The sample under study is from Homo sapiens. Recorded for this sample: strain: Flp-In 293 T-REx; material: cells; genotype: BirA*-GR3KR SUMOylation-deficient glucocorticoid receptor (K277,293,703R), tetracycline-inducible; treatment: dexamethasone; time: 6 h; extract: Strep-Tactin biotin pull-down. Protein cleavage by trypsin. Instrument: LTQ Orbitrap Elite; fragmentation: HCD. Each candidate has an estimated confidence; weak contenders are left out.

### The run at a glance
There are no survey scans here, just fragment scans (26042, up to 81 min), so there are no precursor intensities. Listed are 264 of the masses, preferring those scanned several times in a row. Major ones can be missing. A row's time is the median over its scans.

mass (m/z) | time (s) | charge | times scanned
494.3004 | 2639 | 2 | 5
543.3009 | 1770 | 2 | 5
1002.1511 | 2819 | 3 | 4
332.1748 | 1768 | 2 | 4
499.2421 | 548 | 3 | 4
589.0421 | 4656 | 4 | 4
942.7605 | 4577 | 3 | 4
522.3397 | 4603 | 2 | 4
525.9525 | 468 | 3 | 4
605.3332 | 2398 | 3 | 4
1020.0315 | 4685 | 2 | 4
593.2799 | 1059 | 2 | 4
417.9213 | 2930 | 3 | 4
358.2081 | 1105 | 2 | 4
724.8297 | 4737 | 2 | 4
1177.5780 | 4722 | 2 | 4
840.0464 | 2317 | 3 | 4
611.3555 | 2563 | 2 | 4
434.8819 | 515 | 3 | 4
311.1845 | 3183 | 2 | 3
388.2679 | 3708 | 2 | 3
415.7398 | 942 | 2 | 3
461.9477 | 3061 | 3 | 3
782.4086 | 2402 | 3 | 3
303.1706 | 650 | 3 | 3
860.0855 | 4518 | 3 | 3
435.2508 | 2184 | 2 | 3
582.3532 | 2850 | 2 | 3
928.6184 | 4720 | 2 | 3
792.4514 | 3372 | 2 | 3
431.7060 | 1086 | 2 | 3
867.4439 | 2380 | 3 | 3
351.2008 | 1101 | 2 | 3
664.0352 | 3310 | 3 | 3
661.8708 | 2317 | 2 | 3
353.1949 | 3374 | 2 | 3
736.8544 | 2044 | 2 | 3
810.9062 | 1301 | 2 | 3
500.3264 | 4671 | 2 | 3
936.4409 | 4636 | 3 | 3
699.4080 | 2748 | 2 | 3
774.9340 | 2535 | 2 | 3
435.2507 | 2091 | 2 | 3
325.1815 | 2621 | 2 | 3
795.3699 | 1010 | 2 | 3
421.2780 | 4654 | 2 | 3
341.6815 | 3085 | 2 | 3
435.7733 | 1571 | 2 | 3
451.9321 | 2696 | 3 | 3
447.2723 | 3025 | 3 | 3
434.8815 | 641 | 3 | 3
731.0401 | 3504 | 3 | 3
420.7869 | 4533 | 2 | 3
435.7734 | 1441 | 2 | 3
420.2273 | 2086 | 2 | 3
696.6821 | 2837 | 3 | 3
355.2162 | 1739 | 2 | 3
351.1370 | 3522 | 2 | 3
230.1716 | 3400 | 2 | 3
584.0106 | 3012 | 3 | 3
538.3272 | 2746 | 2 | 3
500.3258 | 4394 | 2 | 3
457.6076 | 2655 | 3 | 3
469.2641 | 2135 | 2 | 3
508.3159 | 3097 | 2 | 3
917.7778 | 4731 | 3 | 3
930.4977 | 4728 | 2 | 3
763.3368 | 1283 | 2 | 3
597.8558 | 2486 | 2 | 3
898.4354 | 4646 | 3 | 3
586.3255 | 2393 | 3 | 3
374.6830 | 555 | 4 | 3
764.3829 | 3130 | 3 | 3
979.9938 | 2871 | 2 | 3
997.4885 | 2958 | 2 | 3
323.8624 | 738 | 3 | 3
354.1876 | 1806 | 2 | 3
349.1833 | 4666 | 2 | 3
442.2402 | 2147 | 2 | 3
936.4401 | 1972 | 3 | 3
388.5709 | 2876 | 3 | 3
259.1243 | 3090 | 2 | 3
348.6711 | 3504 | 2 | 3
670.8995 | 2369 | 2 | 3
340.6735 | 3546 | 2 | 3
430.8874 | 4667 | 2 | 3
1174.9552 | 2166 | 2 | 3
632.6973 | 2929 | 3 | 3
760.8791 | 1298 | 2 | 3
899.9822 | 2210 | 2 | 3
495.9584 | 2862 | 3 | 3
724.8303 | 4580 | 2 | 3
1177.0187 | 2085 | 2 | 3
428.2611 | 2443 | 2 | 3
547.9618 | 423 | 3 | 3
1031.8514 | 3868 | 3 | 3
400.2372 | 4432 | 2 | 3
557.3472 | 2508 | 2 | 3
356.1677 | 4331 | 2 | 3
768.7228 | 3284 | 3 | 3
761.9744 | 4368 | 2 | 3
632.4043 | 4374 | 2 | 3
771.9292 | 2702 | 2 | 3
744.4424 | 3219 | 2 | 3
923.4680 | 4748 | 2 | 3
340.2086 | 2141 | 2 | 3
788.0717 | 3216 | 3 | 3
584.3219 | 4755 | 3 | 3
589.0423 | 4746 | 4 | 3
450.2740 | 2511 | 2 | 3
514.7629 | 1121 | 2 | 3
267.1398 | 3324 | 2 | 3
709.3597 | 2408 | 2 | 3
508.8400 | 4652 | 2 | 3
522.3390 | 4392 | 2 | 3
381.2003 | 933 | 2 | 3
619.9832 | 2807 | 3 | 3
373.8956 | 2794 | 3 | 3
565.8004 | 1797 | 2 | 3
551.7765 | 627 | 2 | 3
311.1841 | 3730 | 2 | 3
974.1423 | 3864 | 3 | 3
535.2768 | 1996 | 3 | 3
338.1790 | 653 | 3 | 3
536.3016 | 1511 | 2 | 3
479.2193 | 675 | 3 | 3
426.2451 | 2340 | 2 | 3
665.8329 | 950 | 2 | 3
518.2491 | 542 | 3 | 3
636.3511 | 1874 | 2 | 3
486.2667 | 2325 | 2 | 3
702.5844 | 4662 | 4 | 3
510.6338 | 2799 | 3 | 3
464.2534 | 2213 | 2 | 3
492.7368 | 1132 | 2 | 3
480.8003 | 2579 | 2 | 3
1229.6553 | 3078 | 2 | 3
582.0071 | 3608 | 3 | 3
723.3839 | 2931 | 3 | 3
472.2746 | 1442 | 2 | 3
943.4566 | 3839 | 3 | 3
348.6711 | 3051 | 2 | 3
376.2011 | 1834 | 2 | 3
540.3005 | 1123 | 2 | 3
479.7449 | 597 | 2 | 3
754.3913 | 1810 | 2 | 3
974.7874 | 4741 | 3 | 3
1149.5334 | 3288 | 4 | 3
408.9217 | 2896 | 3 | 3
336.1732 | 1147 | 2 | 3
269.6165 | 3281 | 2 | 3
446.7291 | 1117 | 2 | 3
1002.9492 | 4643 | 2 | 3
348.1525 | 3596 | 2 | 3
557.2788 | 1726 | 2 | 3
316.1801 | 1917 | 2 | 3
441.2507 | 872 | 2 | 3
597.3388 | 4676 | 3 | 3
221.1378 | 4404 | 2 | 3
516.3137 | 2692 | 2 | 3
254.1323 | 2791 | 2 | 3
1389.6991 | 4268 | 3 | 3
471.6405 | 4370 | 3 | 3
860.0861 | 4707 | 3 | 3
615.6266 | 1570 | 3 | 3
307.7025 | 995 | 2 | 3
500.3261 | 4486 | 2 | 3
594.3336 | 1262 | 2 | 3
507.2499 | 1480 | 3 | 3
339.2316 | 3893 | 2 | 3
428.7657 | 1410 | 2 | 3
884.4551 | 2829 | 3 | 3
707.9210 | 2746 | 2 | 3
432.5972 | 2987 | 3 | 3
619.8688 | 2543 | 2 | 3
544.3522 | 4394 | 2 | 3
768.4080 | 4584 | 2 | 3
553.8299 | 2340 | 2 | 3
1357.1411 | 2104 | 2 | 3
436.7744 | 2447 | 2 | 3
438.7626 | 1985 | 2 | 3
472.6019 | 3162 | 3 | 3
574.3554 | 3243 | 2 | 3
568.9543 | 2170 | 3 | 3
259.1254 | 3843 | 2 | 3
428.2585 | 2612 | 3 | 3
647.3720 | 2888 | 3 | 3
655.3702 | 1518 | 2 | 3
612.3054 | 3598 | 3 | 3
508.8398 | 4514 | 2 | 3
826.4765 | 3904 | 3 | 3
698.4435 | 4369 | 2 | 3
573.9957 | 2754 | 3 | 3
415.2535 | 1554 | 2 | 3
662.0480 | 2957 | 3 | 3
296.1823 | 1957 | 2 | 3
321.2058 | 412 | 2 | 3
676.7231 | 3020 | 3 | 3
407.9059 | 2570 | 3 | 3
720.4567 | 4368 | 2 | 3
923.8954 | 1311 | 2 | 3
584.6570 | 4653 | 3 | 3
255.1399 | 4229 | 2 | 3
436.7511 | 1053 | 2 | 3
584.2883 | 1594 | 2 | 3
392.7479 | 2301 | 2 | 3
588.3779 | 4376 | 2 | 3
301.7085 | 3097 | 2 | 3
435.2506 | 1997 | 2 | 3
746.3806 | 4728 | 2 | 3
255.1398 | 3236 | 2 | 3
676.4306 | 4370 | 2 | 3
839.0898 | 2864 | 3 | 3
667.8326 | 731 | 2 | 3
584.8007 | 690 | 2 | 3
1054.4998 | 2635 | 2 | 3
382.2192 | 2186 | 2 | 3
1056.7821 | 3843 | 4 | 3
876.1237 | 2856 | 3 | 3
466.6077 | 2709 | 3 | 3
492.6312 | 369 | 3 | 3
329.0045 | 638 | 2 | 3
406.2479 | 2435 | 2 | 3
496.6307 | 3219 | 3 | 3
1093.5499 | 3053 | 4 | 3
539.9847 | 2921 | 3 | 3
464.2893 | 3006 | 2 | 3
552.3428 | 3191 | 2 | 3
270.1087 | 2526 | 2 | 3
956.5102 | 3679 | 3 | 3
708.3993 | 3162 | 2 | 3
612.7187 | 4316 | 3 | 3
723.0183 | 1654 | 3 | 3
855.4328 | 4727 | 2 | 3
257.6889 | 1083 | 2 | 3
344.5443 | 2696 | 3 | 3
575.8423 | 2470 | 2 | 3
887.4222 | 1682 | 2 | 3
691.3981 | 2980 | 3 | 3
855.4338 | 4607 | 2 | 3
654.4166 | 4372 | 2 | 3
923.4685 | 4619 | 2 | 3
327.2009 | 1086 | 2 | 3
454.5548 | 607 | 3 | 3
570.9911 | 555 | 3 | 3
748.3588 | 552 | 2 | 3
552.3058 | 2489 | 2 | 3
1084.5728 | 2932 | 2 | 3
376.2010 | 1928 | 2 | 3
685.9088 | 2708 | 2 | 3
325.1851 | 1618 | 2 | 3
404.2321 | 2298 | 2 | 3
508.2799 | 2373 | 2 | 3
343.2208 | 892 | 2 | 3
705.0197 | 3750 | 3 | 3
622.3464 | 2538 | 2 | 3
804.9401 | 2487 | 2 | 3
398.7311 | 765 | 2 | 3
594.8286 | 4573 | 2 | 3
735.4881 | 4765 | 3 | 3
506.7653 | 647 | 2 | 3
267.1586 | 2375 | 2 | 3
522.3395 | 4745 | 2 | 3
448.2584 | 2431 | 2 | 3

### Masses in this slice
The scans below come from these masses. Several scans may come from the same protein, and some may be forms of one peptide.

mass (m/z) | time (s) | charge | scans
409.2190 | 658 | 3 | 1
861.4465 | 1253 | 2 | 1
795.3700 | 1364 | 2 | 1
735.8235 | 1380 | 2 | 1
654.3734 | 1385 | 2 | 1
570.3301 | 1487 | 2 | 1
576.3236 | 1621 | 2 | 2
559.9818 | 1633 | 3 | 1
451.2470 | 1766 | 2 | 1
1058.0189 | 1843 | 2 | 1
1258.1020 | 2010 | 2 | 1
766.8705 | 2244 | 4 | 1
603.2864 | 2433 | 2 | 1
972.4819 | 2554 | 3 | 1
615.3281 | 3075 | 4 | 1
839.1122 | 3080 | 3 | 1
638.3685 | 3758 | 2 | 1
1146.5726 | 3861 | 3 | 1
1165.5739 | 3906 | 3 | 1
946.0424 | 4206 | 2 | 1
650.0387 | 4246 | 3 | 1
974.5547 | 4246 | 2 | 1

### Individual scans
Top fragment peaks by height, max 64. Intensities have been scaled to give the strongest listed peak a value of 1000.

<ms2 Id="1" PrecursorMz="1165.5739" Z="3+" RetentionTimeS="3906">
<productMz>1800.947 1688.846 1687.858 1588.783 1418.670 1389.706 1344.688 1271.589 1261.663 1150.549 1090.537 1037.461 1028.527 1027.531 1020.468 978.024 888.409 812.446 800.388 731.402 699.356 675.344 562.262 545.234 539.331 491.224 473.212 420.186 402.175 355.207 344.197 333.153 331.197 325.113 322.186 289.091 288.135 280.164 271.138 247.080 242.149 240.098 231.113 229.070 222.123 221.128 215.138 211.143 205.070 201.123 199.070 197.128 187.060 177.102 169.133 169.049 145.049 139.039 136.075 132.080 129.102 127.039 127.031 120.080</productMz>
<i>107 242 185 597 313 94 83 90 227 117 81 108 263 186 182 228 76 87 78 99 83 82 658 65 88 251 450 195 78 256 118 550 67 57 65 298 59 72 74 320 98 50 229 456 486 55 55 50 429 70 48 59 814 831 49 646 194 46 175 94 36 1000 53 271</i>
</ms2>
First choice: [+57.0215]-FQSAAIGALQEASEAYLVGLFEDTNLC[+57.0215]AIHAK
Confidence: 0.40
Protein: Histone H3.3 (H3-3A, P84243), if the peptide is right
Fragment matches: 120.080: immonium F; 129.102: y1-H2O; 136.075: immonium Y; 177.102: a1; 201.123: y2-NH3; 242.149: internal LQ; 322.186: internal AIH; 333.153: b2; 355.207: y3; 402.175: b3-H2O; 420.186: b3; 473.212: b4-H2O; 491.224: b4; 539.331: y5; 545.234: b5-NH3; 562.262: b5; 675.344: b6; 699.356: y6; 812.446: y7; 1027.531: y9; 1271.589: y11; 1418.670: y12; 1588.783: y14; 1687.858: y15; 1800.947: y16

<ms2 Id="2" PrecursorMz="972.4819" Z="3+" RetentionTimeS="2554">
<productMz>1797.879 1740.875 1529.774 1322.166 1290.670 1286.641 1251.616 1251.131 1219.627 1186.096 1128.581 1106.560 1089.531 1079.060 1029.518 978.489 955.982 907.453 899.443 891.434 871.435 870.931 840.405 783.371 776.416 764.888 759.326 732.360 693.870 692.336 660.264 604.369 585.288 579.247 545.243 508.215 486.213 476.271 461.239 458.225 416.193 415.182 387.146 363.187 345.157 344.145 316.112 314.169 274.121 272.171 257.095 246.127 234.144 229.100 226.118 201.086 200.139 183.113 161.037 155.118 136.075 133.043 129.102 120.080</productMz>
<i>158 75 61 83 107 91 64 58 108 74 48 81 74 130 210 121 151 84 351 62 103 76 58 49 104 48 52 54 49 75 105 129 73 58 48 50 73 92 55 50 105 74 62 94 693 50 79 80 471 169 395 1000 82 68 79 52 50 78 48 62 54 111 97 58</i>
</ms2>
First choice: C[+57.0215]LAAEDVVFIGPDTHAIQAMGDKIESK
Confidence: 0.99
Protein: Propionyl-CoA carboxylase alpha chain, mitochondrial (PCCA, P05165)
Fragment matches: 120.080: immonium F; 129.102: y1-H2O; 133.043: a1; 201.086: internal AE; 234.144: y2; 246.127: a2; 274.121: b2; 314.169: internal DVV; 316.112: internal AED; 344.145: internal EDV; 345.157: b3; 363.187: y3; 415.182: internal AEDV; 416.193: b4; 461.239: internal DVVF; 476.271: y4; 545.243: b5; 604.369: y5; 660.264: b6; 759.326: b7; 764.888: y14(2+); 776.416: y7; 870.931: y16(2+); 871.435: y16(2+) iso1; 899.443: y17(2+); 907.453: y8; 955.982: y18(2+); 978.489: y9; 1029.518: y19(2+); 1079.060: y20(2+); 1089.531: y10-NH3; 1106.560: y10; 1128.581: y21(2+); 1186.096: y22(2+); 1219.627: y11; 1290.670: y12; 1740.875: y16; 1797.879: y17

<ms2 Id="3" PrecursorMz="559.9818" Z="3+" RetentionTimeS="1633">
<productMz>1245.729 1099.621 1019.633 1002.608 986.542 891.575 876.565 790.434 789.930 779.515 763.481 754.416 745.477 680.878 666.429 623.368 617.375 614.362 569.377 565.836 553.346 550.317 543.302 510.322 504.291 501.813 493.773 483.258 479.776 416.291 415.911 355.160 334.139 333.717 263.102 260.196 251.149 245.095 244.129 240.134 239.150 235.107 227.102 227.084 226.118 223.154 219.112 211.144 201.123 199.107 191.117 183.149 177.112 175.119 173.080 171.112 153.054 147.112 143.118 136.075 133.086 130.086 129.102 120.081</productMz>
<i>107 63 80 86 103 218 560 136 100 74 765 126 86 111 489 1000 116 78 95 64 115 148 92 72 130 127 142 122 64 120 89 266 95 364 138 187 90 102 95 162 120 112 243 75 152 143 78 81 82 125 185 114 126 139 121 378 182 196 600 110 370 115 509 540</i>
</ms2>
First choice: VAFDPEQKPLHGVLK
Confidence: 0.99
Protein: Ribosomal RNA processing protein 1 homolog B (RRP1B, Q14684)
Fragment matches: 120.081: immonium F; 129.102: y1-H2O; 130.086: y1-NH3; 143.118: a2; 147.112: y1; 171.112: b2; 183.149: internal PL-CO; 191.117: internal AF-CO; 199.107: internal PE-CO; 211.144: internal PL; 219.112: internal AF; 223.154: internal LH-CO; 227.102: internal PE; 235.107: internal FD-CO; 251.149: internal LH; 260.196: y2; 263.102: internal FD; 333.717: y6(2+); 334.139: internal AFD; 355.160: internal PEQ; 483.258: internal PEQK; 504.291: internal PLHGV; 510.322: y9(2+); 553.346: y5; 565.836: y10-H2O(2+); 614.362: y11-H2O(2+); 617.375: internal PLHGVL; 623.368: y11(2+); 666.429: y6; 680.878: y12(2+); 754.416: y13(2+); 763.481: y7; 789.930: y14(2+); 790.434: y14(2+) iso1; 891.575: y8; 1002.608: y9-NH3; 1019.633: y9; 1245.729: y11

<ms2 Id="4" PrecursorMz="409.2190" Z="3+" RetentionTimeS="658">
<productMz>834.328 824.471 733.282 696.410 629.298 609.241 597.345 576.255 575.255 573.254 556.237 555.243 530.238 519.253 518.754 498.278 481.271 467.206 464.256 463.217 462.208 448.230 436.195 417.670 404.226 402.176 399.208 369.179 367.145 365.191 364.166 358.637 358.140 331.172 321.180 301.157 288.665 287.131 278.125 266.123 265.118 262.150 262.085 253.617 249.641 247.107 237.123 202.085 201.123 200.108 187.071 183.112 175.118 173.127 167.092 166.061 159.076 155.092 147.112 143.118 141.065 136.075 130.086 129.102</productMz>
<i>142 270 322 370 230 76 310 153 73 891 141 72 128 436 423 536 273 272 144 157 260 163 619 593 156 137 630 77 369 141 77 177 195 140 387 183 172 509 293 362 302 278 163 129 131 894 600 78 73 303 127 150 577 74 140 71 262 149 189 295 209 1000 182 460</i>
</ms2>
First choice: TYHQVVVHSR
Confidence: 0.99
Protein: Zinc finger protein 536 (ZNF536, O15090)
Fragment matches: 136.075: immonium Y; 175.118: y1; 200.108: y3(2+); 237.123: a2; 247.107: b2-H2O; 249.641: y4(2+); 262.150: y2; 265.118: b2; 321.180: y8(3+); 365.191: internal HQV; 399.208: y3; 402.176: b3; 404.226: y7-NH3(2+); 481.271: y8(2+); 498.278: y4; 530.238: b4; 597.345: y5; 629.298: b5; 696.410: y6; 824.471: y7
Apparently also in the isolation window: EYVTC[+57.0215]HTC[+57.0215]R/3 at m/z 409.17, with 436.195: y3; 573.254: y4; 733.282: y5; 834.328: y6

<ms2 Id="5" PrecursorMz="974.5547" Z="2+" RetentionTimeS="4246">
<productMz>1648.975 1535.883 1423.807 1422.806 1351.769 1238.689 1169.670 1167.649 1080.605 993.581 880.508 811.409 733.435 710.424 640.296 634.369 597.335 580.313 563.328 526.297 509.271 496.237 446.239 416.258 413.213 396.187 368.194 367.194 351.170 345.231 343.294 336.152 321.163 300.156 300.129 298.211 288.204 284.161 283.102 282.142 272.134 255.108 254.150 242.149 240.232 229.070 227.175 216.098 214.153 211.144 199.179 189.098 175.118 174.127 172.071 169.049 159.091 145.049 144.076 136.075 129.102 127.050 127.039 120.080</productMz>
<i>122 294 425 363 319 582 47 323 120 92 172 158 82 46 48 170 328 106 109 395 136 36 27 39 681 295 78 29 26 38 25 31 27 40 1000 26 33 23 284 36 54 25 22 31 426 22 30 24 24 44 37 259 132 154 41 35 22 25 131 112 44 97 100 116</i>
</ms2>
First choice: [+57.0215]-NQLLAIASSLFVAFQLR
Confidence: 0.85
Protein: Propionyl-CoA carboxylase alpha chain, mitochondrial (PCCA, P05165)
Fragment matches: 120.080: immonium F; 144.076: a1; 172.071: b1; 175.118: y1; 199.179: internal LL-CO; 214.153: internal QL-CO; 227.175: internal LL; 242.149: internal QL; 272.134: a2; 283.102: b2-NH3; 288.204: y2; 298.211: internal LLA; 300.129: b2; 396.187: b3-NH3; 413.213: b3; 416.258: y3; 446.239: internal VAFQ; 509.271: b4-NH3; 526.297: b4; 563.328: y4; 580.313: b5-NH3; 597.335: b5; 634.369: y5; 710.424: b6; 733.435: y6; 880.508: y7; 993.581: y8; 1080.605: y9; 1167.649: y10; 1238.689: y11; 1351.769: y12; 1422.806: y13; 1423.807: y13 iso1; 1535.883: y14; 1648.975: y15

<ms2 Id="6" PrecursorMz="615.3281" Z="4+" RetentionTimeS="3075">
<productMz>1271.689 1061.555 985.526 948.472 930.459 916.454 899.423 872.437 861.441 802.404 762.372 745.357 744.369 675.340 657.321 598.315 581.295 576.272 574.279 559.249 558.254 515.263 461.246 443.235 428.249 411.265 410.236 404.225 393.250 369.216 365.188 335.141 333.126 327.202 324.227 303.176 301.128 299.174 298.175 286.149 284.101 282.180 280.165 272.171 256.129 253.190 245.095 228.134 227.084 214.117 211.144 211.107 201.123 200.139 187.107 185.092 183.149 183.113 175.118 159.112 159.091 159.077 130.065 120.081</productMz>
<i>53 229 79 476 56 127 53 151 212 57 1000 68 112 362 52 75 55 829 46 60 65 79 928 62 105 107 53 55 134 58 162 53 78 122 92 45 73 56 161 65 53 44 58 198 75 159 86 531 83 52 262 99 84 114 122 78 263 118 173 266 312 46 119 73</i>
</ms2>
First choice: LNVTSTWNLASPLLSVSVDGTQR
Confidence: 0.99
Protein: Propionyl-CoA carboxylase alpha chain, mitochondrial (PCCA, P05165)
Fragment matches: 159.077: internal AS; 159.091: immonium W; 159.112: internal SV-CO; 175.118: y1; 183.113: internal VT-H2O; 183.149: internal PL-CO; 185.092: internal SP; 187.107: internal SV; 200.139: a2; 201.123: internal VT; 211.107: b2-NH3; 211.144: internal PL; 214.117: internal NV; 228.134: b2; 256.129: internal ASP; 280.165: internal SPL-H2O; 286.149: y2-NH3; 298.175: internal SPL; 301.128: internal WN; 303.176: y2; 324.227: internal PLL; 327.202: b3; 404.225: y3; 410.236: b4-H2O; 428.249: b4; 443.235: y4-H2O; 461.246: y4; 515.263: internal TWNL; 559.249: y5-NH3; 576.272: y5; 598.315: b6-H2O; 675.340: y6; 762.372: y7; 802.404: b7; 861.441: y8; 899.423: b8-NH3; 916.454: b8; 930.459: y9-H2O; 948.472: y9; 1061.555: y10; 1271.689: y12

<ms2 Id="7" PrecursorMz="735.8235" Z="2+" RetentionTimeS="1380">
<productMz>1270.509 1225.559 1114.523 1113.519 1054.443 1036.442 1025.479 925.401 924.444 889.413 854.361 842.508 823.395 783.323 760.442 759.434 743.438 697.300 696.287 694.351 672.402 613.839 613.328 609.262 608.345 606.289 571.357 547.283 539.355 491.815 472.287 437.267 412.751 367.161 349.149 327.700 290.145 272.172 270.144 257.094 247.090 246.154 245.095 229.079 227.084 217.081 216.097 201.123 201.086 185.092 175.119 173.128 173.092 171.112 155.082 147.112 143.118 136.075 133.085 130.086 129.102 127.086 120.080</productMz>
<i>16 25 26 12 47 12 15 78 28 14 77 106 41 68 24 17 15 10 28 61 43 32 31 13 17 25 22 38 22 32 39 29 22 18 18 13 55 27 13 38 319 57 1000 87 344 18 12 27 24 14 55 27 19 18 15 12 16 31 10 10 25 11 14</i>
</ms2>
First choice: LSSQ[+0.9840]EAASSFGDDR
Confidence: 0.80
Competing matches: LSSQEAASSFGDDR via the M+1 peak (0.20)
The extra dalton could be deamidation or an isotope peak.
Protein: Propionyl-CoA carboxylase alpha chain, mitochondrial (PCCA, P05165)
Fragment matches (first sequence): 120.080: immonium F; 173.128: a2; 175.119: y1; 201.123: b2; 270.144: b3-H2O; 290.145: y2; 609.262: y5; 696.287: y6; 783.323: y7; 854.361: y8; 925.401: y9; 1054.443: y10; 1270.509: y12

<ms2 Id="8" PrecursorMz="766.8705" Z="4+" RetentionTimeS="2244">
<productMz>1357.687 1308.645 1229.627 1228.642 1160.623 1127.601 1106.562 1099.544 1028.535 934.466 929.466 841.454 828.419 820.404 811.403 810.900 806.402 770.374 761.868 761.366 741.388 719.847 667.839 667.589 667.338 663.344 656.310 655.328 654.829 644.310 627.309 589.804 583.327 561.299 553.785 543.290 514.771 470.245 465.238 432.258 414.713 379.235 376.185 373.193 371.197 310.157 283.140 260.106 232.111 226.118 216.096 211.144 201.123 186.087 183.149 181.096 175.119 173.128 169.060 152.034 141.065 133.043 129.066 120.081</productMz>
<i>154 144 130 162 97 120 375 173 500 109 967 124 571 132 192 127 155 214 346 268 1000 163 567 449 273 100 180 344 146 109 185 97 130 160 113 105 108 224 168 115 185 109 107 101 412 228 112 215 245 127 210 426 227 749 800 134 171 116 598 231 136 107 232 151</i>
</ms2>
First choice: no confident match

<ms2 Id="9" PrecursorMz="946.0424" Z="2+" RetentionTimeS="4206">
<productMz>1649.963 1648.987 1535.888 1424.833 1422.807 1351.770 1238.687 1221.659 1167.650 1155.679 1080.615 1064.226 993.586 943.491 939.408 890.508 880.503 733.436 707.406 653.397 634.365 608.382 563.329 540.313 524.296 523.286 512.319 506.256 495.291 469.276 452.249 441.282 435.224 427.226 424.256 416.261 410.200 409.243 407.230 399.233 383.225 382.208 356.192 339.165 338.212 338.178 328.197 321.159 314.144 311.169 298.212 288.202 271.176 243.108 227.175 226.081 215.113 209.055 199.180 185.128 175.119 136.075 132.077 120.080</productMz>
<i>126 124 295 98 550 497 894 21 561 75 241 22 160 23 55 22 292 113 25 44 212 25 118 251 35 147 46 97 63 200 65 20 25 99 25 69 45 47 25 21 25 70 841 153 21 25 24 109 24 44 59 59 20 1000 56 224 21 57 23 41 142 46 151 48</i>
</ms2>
Against scan 5, this peptide measures about 57.02 Da lighter. Shared peaks include that scan's y8, y9, y10, y11, y12, y13, y14 and y15. Shifted by that mass: scan 5's b2 to 243.108, b3 to 356.192, b4 to 469.276, b5 to 540.313, b6 to 653.397.
First choice: NQLLAIASSLFVAFQLR
Confidence: 0.99
Protein: Propionyl-CoA carboxylase alpha chain, mitochondrial (PCCA, P05165)
Fragment matches: 120.080: immonium F; 175.119: y1; 185.128: internal LA; 199.180: internal LL-CO; 215.113: a2; 226.081: b2-NH3; 227.175: internal LL; 243.108: b2; 271.176: y2-NH3; 288.202: y2; 298.212: internal LLA; 328.197: a3; 338.178: b3-H2O; 339.165: b3-NH3; 356.192: b3; 399.233: y3-NH3; 416.261: y3; 435.224: internal SSLF; 441.282: a4; 452.249: b4-NH3; 469.276: b4; 512.319: a5; 523.286: b5-NH3; 540.313: b5; 563.329: y4; 634.365: y5; 653.397: b6; 707.406: b7-NH3; 733.436: y6; 880.503: y7; 993.586: y8; 1080.615: y9; 1167.650: y10; 1221.659: y11-NH3; 1238.687: y11; 1351.770: y12; 1422.807: y13; 1535.888: y14; 1648.987: y15

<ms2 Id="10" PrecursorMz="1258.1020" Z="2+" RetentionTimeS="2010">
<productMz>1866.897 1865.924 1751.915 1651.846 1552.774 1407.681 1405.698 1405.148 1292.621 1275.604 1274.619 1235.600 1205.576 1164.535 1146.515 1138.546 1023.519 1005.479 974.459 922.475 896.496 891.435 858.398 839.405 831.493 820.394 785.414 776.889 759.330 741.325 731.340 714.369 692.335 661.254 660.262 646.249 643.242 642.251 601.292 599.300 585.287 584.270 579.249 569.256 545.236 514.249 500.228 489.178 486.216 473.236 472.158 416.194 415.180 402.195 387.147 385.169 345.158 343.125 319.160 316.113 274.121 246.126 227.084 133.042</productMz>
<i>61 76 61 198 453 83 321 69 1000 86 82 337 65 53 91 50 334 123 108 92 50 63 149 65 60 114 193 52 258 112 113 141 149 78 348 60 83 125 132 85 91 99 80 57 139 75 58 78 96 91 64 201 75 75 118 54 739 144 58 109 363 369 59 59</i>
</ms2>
First choice: C[+57.0215]LAAEDVVFIGPDTH[+57.0215]AIQAMGDK
Confidence: 0.35
Protein: Propionyl-CoA carboxylase alpha chain, mitochondrial (PCCA, P05165), if the peptide is right
Fragment matches: 133.042: a1; 246.126: a2; 274.121: b2; 316.113: internal AED; 319.160: y3; 345.158: b3; 387.147: internal AAED; 415.180: internal AEDV; 416.194: b4; 545.236: b5; 579.249: internal PDTH[+57.0215]A; 642.251: b6-H2O; 660.262: b6; 692.335: internal PDTH[+57.0215]AI; 731.340: a7; 741.325: b7-H2O; 759.330: b7; 820.394: y15-H2O(2+); 858.398: b8; 1866.897: b17

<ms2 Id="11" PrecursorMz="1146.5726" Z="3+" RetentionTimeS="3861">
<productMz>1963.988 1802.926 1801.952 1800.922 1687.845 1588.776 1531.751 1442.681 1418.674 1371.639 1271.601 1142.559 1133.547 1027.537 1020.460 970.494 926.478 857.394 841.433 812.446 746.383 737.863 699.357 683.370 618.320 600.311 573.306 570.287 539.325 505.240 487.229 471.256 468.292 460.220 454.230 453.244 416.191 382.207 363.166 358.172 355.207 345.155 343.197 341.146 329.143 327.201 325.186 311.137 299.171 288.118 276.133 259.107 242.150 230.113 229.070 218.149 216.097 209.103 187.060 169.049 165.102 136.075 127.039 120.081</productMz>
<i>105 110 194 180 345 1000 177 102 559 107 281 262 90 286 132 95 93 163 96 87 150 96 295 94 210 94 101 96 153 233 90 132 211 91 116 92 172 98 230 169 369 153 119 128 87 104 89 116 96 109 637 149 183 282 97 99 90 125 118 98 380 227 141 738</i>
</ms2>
First choice: FQSAAIGALQEASEAYLVGLFEDTNLC[+57.0215]AIHAK
Confidence: 0.99
Protein: Histone H3.3 (H3-3A, P84243)
Fragment matches: 120.081: immonium F; 136.075: immonium Y; 209.103: internal HA; 216.097: internal QS; 218.149: y2; 230.113: internal SAA; 242.150: internal LQ; 259.107: b2-NH3; 276.133: b2; 288.118: internal EAS; 311.137: internal QEA-H2O; 329.143: internal QEA; 343.197: internal SAAI; 345.155: b3-H2O; 355.207: y3; 358.172: internal QSAA; 363.166: b3; 416.191: b4-H2O; 468.292: y4; 487.229: b5-H2O; 505.240: b5; 539.325: y5; 600.311: b6-H2O; 618.320: b6; 699.357: y6; 746.383: b8; 812.446: y7; 926.478: y8; 970.494: b10-NH3; 1027.537: y9; 1142.559: y10; 1271.601: y11; 1418.674: y12; 1531.751: y13; 1588.776: y14; 1687.845: y15; 1800.922: y16; 1963.988: y17

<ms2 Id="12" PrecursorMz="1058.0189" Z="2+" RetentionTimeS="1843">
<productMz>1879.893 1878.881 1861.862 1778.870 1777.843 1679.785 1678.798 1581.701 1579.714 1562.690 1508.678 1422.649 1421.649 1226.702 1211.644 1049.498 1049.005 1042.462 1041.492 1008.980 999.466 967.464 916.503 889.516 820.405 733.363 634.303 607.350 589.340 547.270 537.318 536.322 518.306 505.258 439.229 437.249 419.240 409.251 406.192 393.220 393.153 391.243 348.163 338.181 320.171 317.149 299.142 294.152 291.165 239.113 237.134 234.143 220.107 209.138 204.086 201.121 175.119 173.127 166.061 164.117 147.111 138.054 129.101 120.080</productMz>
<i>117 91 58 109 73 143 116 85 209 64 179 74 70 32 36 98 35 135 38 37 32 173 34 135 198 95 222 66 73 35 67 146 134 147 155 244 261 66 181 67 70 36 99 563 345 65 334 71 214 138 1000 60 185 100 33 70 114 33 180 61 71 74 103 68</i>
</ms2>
First choice: VHTVVASN[-17.0265]NGSVFSVEVDGSK
Confidence: 0.35
Competing matches: VHTVVASNN[-17.0265]GSVFSVEVDGSK (0.35)
Positional isomers that this scan does not fully resolve.
Protein: Propionyl-CoA carboxylase alpha chain, mitochondrial (PCCA, P05165), if the peptide is right
Fragment matches (first sequence): 120.080: immonium F; 129.101: y1-H2O; 147.111: y1; 173.127: internal TV-CO; 201.121: internal TV; 209.138: a2; 234.143: y2; 237.134: b2; 239.113: internal HT; 291.165: y3; 320.171: b3-H2O; 338.181: b3; 406.192: y4; 409.251: a4; 419.240: b4-H2O; 437.249: b4; 505.258: y5; 518.306: b5-H2O; 536.322: b5; 589.340: b6-H2O; 607.350: b6; 634.303: y6; 733.363: y7; 820.405: y8; 967.464: y9; 999.466: y20-H2O(2+); 1049.005: precursor-H2O(2+); 1049.498: b11; 1421.649: y14; 1422.649: y14 iso1; 1508.678: y15; 1562.690: y16-NH3; 1579.714: y16; 1678.798: y17; 1777.843: y18; 1861.862: y19-NH3; 1878.881: y19; 1879.893: y19 iso1

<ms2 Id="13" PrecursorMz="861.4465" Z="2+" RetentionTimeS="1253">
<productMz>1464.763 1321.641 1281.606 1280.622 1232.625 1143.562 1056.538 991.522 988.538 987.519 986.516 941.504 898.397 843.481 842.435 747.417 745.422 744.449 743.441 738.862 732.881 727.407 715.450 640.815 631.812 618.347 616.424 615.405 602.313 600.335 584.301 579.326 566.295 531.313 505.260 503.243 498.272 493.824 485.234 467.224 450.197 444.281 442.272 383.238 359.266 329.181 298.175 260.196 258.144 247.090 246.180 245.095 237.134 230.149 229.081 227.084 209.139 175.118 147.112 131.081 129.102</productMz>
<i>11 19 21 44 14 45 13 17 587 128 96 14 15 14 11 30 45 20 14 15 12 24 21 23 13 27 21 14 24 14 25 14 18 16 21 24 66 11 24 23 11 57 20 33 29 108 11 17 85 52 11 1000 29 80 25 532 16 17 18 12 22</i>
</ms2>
First choice: [+57.0215]-TVAIHSDVDASSVHVK
Confidence: 0.65
Protein: Propionyl-CoA carboxylase alpha chain, mitochondrial (PCCA, P05165), if the peptide is right
Fragment matches: 129.102: y1-H2O; 131.081: a1; 147.112: y1; 230.149: a2; 246.180: y2; 258.144: b2; 329.181: b3; 383.238: y3; 442.272: b4; 579.326: b5; 631.812: y12-H2O(2+); 640.815: y12(2+); 727.407: y7; 732.881: y14(2+); 738.862: b14(2+); 842.435: y8; 941.504: y9; 1056.538: y10; 1143.562: y11; 1280.622: y12; 1321.641: b13-H2O; 1464.763: y14

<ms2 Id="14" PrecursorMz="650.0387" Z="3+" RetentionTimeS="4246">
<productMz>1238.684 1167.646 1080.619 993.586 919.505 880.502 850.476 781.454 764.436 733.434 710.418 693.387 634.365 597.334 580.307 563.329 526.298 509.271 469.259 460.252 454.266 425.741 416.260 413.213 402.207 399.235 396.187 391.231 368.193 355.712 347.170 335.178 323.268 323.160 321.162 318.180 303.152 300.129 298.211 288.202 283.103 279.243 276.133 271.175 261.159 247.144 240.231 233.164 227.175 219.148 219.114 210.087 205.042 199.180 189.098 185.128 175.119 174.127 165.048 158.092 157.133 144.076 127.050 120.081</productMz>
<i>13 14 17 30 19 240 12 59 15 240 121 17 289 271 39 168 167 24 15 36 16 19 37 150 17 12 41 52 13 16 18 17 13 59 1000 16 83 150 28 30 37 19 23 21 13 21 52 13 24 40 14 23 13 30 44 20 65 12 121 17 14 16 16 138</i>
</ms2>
The same neutral mass as scan 5, in a different charge state and at about the same time. The peaks in common include that scan's y4, y5, y6, y7, y8, y9, y10 and y11.
First choice: [+57.0215]-NQLLAIASSLFVAFQLR
Confidence: 0.65
Protein: Propionyl-CoA carboxylase alpha chain, mitochondrial (PCCA, P05165), if the peptide is right
Fragment matches: 120.081: immonium F; 144.076: a1; 157.133: internal LA-CO; 158.092: y1-NH3; 175.119: y1; 185.128: internal LA; 199.180: internal LL-CO; 219.114: internal AF; 219.148: internal FV-CO; 227.175: internal LL; 233.164: internal LF-CO; 247.144: internal FV; 261.159: internal LF; 271.175: y2-NH3; 276.133: internal FQ; 283.103: b2-NH3; 288.202: y2; 298.211: internal LLA; 300.129: b2; 318.180: internal FVA; 347.170: internal AFQ; 396.187: b3-NH3; 399.235: y3-NH3; 413.213: b3; 416.260: y3; 460.252: internal AFQL; 509.271: b4-NH3; 526.298: b4; 563.329: y4; 580.307: b5-NH3; 597.334: b5; 634.365: y5; 693.387: b6-NH3; 710.418: b6; 733.434: y6; 781.454: b7; 850.476: b8-H2O; 880.502: y7; 993.586: y8; 1080.619: y9; 1167.646: y10; 1238.684: y11

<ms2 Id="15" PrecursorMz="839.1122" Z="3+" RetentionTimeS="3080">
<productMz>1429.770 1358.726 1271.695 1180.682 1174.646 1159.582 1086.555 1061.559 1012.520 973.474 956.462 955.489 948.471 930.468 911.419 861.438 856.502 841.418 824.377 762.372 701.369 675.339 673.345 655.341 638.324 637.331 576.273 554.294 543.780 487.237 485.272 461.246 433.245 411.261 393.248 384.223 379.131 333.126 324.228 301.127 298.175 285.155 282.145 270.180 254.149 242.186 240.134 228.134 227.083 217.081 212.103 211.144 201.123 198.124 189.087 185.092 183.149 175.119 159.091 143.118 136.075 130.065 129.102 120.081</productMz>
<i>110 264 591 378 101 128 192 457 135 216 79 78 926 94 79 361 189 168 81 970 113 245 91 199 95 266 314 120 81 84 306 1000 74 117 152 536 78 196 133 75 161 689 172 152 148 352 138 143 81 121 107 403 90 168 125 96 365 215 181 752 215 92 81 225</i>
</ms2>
Against scan 6, the neutral mass is about 57.03 Da heavier. The peaks in common include that scan's y4, y5, y6, y7, y8, y9, y10 and y12. Moved by the same mass: scan 6's b3 to 384.223, b4 to 485.272, b8 to 973.474.
First choice: [+57.0215]-LNVTSTWNLASPLLSVSVDGTQR
Confidence: 0.65
Protein: Propionyl-CoA carboxylase alpha chain, mitochondrial (PCCA, P05165), if the peptide is right
Fragment matches: 143.118: a1; 159.091: immonium W; 175.119: y1; 183.149: internal PL-CO; 185.092: internal SP; 189.087: internal TS; 201.123: internal VT; 211.144: internal PL; 228.134: internal NL; 285.155: b2; 298.175: internal SPL; 301.127: internal WN; 324.228: internal PLL; 384.223: b3; 411.261: internal SPLL; 461.246: y4; 485.272: b4; 554.294: b5-H2O; 576.273: y5; 655.341: b6-H2O; 673.345: b6; 675.339: y6; 762.372: y7; 841.418: b7-H2O; 861.438: y8; 930.468: y9-H2O; 948.471: y9; 973.474: b8; 1061.559: y10; 1086.555: b9; 1174.646: y11; 1271.695: y12; 1358.726: y13; 1429.770: y14

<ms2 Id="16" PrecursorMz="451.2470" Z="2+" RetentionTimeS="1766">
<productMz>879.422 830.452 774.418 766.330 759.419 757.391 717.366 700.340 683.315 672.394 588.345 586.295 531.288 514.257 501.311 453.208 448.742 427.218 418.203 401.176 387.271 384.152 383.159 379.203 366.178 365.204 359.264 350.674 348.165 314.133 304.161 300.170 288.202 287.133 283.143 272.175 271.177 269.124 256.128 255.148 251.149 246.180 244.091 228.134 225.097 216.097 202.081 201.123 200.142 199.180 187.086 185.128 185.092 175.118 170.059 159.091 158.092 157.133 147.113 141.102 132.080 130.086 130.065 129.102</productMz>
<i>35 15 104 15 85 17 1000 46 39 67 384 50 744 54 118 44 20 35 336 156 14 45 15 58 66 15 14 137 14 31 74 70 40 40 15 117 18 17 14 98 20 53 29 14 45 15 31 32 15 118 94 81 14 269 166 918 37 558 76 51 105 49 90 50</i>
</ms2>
First choice: ALWLNER
Confidence: 0.99
Protein: Propionyl-CoA carboxylase alpha chain, mitochondrial (PCCA, P05165)
Fragment matches: 157.133: a2; 158.092: y1-NH3; 159.091: immonium W; 175.118: y1; 185.128: b2; 216.097: internal NE-CO; 228.134: internal LN; 244.091: internal NE; 272.175: internal LW-CO; 287.133: y2-NH3; 300.170: internal LW; 304.161: y2; 350.674: y5-NH3(2+); 401.176: y3-NH3; 418.203: y3; 514.257: y4-NH3; 531.288: y4; 700.340: y5-NH3; 717.366: y5; 830.452: y6

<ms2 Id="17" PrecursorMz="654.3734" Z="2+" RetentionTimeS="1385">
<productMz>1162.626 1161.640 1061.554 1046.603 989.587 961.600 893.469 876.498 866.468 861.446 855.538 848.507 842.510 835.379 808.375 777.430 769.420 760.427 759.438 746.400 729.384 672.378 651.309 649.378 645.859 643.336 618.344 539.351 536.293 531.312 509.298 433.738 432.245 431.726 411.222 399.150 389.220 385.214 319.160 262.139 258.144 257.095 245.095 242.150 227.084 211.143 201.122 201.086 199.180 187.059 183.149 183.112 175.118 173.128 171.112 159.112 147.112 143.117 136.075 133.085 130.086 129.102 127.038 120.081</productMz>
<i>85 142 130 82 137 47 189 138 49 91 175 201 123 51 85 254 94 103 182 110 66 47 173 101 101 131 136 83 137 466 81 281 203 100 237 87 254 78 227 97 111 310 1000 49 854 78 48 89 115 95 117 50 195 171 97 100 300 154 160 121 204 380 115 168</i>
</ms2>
First choice: RHIEIQVLGDK
Confidence: 0.99
Protein: Propionyl-CoA carboxylase alpha chain, mitochondrial (PCCA, P05165)
Fragment matches: 129.102: y1-H2O; 130.086: y1-NH3; 147.112: y1; 262.139: y2; 319.160: y3; 389.220: b6(2+); 432.245: y4; 531.312: y5; 536.293: b4; 645.859: precursor-NH3(2+); 649.378: b5; 777.430: b6; 848.507: a7; 876.498: b7; 989.587: b8; 1046.603: b9; 1161.640: b10

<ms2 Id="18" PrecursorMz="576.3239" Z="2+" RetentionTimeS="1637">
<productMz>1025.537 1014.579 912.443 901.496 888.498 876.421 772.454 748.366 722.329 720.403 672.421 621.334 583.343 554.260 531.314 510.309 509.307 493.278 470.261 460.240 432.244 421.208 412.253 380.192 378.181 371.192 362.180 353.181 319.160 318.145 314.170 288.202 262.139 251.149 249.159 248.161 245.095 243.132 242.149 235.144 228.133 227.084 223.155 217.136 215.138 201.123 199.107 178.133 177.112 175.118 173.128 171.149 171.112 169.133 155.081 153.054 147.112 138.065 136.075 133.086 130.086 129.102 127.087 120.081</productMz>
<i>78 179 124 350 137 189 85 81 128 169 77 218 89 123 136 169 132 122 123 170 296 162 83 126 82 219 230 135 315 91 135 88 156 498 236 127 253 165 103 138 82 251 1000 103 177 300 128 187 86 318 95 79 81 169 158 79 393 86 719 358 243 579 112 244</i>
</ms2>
Against scan 17, the neutral mass is about 156.10 Da lighter. Recurring here: scan 17's y1, y2, y3, y4 and y5. Shifted by that mass: scan 17's b4 to 380.192 (b3 here), b5 to 493.278 (b4 here), b6 to 621.334 (b5 here), b7 to 720.403 (b6 here).
First choice: HIEIQVLGDK
Confidence: 0.99
Protein: Propionyl-CoA carboxylase alpha chain, mitochondrial (PCCA, P05165)
Fragment matches: 129.102: y1-H2O; 130.086: y1-NH3; 147.112: y1; 223.155: a2; 251.149: b2; 262.139: y2; 319.160: y3; 353.181: internal EIQ-H2O; 362.180: b3-H2O; 371.192: internal EIQ; 380.192: b3; 432.244: y4; 470.261: internal EIQV; 493.278: b4; 531.314: y5; 621.334: b5; 720.403: b6; 772.454: y7; 901.496: y8; 1014.579: y9

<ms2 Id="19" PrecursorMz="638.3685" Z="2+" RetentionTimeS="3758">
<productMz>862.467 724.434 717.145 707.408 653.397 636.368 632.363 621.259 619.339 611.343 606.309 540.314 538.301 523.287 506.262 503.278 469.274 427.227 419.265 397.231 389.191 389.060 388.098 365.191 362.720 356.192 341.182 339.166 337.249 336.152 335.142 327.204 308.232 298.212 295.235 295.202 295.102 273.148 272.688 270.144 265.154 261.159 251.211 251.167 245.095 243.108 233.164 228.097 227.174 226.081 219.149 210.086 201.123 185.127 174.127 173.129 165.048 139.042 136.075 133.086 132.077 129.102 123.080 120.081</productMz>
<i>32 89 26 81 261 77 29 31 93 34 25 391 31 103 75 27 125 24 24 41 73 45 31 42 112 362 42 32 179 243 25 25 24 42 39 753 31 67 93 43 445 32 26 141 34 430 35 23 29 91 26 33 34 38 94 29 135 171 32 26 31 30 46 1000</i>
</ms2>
Relative to scan 9, this peptide measures about 615.35 Da lighter. The peaks in common include that scan's b2, b3, b4, b5 and b6. Shifted by that mass: that scan's y7 to 265.154 (y2 here).
First choice: NQLLAIASSLFV
Confidence: 0.99
Protein: Propionyl-CoA carboxylase alpha chain, mitochondrial (PCCA, P05165)
Fragment matches: 120.081: immonium F; 173.129: internal SL-CO; 185.127: internal LA; 201.123: internal SL; 226.081: b2-NH3; 227.174: internal LL; 233.164: internal LF-CO; 243.108: b2; 261.159: internal LF; 265.154: y2; 298.212: internal LLA; 339.166: b3-NH3; 356.192: b3; 469.274: b4; 523.287: b5-NH3; 540.314: b5; 636.368: b6-NH3; 653.397: b6; 707.408: b7-NH3; 724.434: b7

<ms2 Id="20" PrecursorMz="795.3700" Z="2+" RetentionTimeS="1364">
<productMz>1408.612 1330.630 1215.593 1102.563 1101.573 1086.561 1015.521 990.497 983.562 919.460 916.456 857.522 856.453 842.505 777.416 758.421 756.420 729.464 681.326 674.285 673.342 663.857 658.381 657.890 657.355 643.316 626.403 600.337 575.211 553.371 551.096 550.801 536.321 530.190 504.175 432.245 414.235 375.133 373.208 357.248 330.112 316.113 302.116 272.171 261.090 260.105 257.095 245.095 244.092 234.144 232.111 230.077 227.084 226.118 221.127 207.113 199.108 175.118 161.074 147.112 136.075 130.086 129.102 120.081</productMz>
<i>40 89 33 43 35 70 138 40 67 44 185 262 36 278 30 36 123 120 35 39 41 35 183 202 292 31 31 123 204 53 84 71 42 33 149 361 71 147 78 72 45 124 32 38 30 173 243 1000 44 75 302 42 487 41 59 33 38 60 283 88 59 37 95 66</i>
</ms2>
First choice: [+57.0215]-MADEAVC[+57.0215]VGPAPTSK
Confidence: 0.70
Protein: Propionyl-CoA carboxylase alpha chain, mitochondrial (PCCA, P05165), if the peptide is right
Fragment matches: 129.102: y1-H2O; 130.086: y1-NH3; 147.112: y1; 161.074: a1; 226.118: internal GPA; 232.111: a2; 234.144: y2; 260.105: b2; 316.113: internal ADE; 375.133: b3; 414.235: y4-H2O; 432.245: y4; 504.175: b4; 575.211: b5; 600.337: y6; 657.355: y7; 674.285: b6; 756.420: y8; 916.456: y9; 1015.521: y10; 1086.561: y11; 1215.593: y12; 1330.630: y13

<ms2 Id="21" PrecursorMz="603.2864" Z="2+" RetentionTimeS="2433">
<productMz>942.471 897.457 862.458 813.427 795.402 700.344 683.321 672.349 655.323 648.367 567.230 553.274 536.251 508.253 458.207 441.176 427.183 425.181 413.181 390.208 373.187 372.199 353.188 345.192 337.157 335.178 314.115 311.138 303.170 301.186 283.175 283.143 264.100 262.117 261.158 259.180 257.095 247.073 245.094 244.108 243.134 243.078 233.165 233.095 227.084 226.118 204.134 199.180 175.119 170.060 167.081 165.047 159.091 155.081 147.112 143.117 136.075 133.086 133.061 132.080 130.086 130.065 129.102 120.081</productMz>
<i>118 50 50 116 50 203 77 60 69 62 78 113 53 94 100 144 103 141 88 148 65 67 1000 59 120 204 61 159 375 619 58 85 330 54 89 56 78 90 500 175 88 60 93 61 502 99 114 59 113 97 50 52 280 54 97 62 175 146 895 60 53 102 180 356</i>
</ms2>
First choice: KNFYFLEMN
Confidence: 0.99
Protein: Propionyl-CoA carboxylase alpha chain, mitochondrial (PCCA, P05165)
Fragment matches: 120.081: immonium F; 133.061: y1; 136.075: immonium Y; 226.118: b2-NH3; 247.073: y2-NH3; 264.100: y2; 372.199: b3-H2O; 373.187: b3-NH3; 425.181: internal NFY; 458.207: internal FYF; 536.251: b4-NH3; 553.274: b4; 672.349: a5; 683.321: b5-NH3; 700.344: b5; 813.427: b6; 942.471: b7

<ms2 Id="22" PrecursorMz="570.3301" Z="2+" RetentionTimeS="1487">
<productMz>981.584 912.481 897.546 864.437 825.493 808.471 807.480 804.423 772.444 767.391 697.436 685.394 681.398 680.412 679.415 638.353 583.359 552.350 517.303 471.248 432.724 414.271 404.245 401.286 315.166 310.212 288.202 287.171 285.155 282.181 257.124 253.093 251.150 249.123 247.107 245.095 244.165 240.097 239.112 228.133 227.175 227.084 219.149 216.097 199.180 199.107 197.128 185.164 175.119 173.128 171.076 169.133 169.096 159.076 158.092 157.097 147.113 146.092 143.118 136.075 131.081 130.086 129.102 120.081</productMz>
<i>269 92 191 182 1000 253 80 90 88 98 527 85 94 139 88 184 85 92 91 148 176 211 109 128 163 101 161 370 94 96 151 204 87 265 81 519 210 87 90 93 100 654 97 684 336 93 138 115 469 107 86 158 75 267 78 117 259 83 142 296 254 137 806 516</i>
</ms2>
First choice: SAGVQQPALLR
Confidence: 0.99
Protein: Zinc finger protein 536 (ZNF536, O15090)
Fragment matches: 131.081: a2; 158.092: y1-NH3; 159.076: b2; 175.119: y1; 216.097: b3; 228.133: internal AGV; 282.181: internal PAL; 285.155: internal GVQ; 287.171: a4; 288.202: y2; 315.166: b4; 401.286: y3; 552.350: y5-NH3; 680.412: y6-NH3; 697.436: y6; 808.471: y7-NH3; 825.493: y7; 981.584: y9

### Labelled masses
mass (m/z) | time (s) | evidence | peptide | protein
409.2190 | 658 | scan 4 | TYHQVVVHSR | ZNF536
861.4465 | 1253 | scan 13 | [+57.0215]-TVAIHSDVDASSVHVK (uncertain) | PCCA, if the peptide is right
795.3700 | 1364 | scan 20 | [+57.0215]-MADEAVC[+57.0215]VGPAPTSK (uncertain) | PCCA, if the peptide is right
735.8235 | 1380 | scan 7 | LSSQ[+0.9840]EAASSFGDDR (uncertain) | PCCA
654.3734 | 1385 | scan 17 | RHIEIQVLGDK | PCCA
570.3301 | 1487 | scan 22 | SAGVQQPALLR | ZNF536
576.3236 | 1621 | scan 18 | HIEIQVLGDK | PCCA
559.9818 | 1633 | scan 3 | VAFDPEQKPLHGVLK | RRP1B
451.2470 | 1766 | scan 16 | ALWLNER | PCCA
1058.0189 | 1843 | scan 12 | VHTVVASN[-17.0265]NGSVFSVEVDGSK (only a guess) | PCCA, if the peptide is right
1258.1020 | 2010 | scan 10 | C[+57.0215]LAAEDVVFIGPDTH[+57.0215]AIQAMGDK (only a guess) | PCCA, if the peptide is right
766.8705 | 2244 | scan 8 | unknown | -
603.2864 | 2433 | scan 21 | KNFYFLEMN | PCCA
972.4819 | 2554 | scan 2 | C[+57.0215]LAAEDVVFIGPDTHAIQAMGDKIESK | PCCA
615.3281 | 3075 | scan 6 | LNVTSTWNLASPLLSVSVDGTQR | PCCA
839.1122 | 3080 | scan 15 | [+57.0215]-LNVTSTWNLASPLLSVSVDGTQR (uncertain) | PCCA, if the peptide is right
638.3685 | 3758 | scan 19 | NQLLAIASSLFV | PCCA
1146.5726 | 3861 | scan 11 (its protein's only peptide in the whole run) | FQSAAIGALQEASEAYLVGLFEDTNLC[+57.0215]AIHAK | H3-3A (rests on one peptide)
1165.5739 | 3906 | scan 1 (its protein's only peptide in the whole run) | [+57.0215]-FQSAAIGALQEASEAYLVGLFEDTNLC[+57.0215]AIHAK (only a guess) | H3-3A, if the peptide is right (rests on one peptide)
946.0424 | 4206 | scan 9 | NQLLAIASSLFVAFQLR | PCCA
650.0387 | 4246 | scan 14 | [+57.0215]-NQLLAIASSLFVAFQLR (uncertain) | PCCA, if the peptide is right
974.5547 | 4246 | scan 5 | [+57.0215]-NQLLAIASSLFVAFQLR | PCCA

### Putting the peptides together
- Scans 2, 5, 6, 7, 9, 16, 17, 18, 19 and 21: 9 peptides of Propionyl-CoA carboxylase alpha chain, mitochondrial (PCCA, P05165). These scans cover residues 155-181, 244-257, 268-278, 282-288, 343-351, 523-539 and 590-612 of its 728 residues. Scans 10, 12, 13, 14, 15 and 20 may belong here too.
- Scans 4 and 22: 2 peptides of Zinc finger protein 536 (ZNF536, O15090). These scans cover residues 642-651 and 732-742 of its 1300 residues.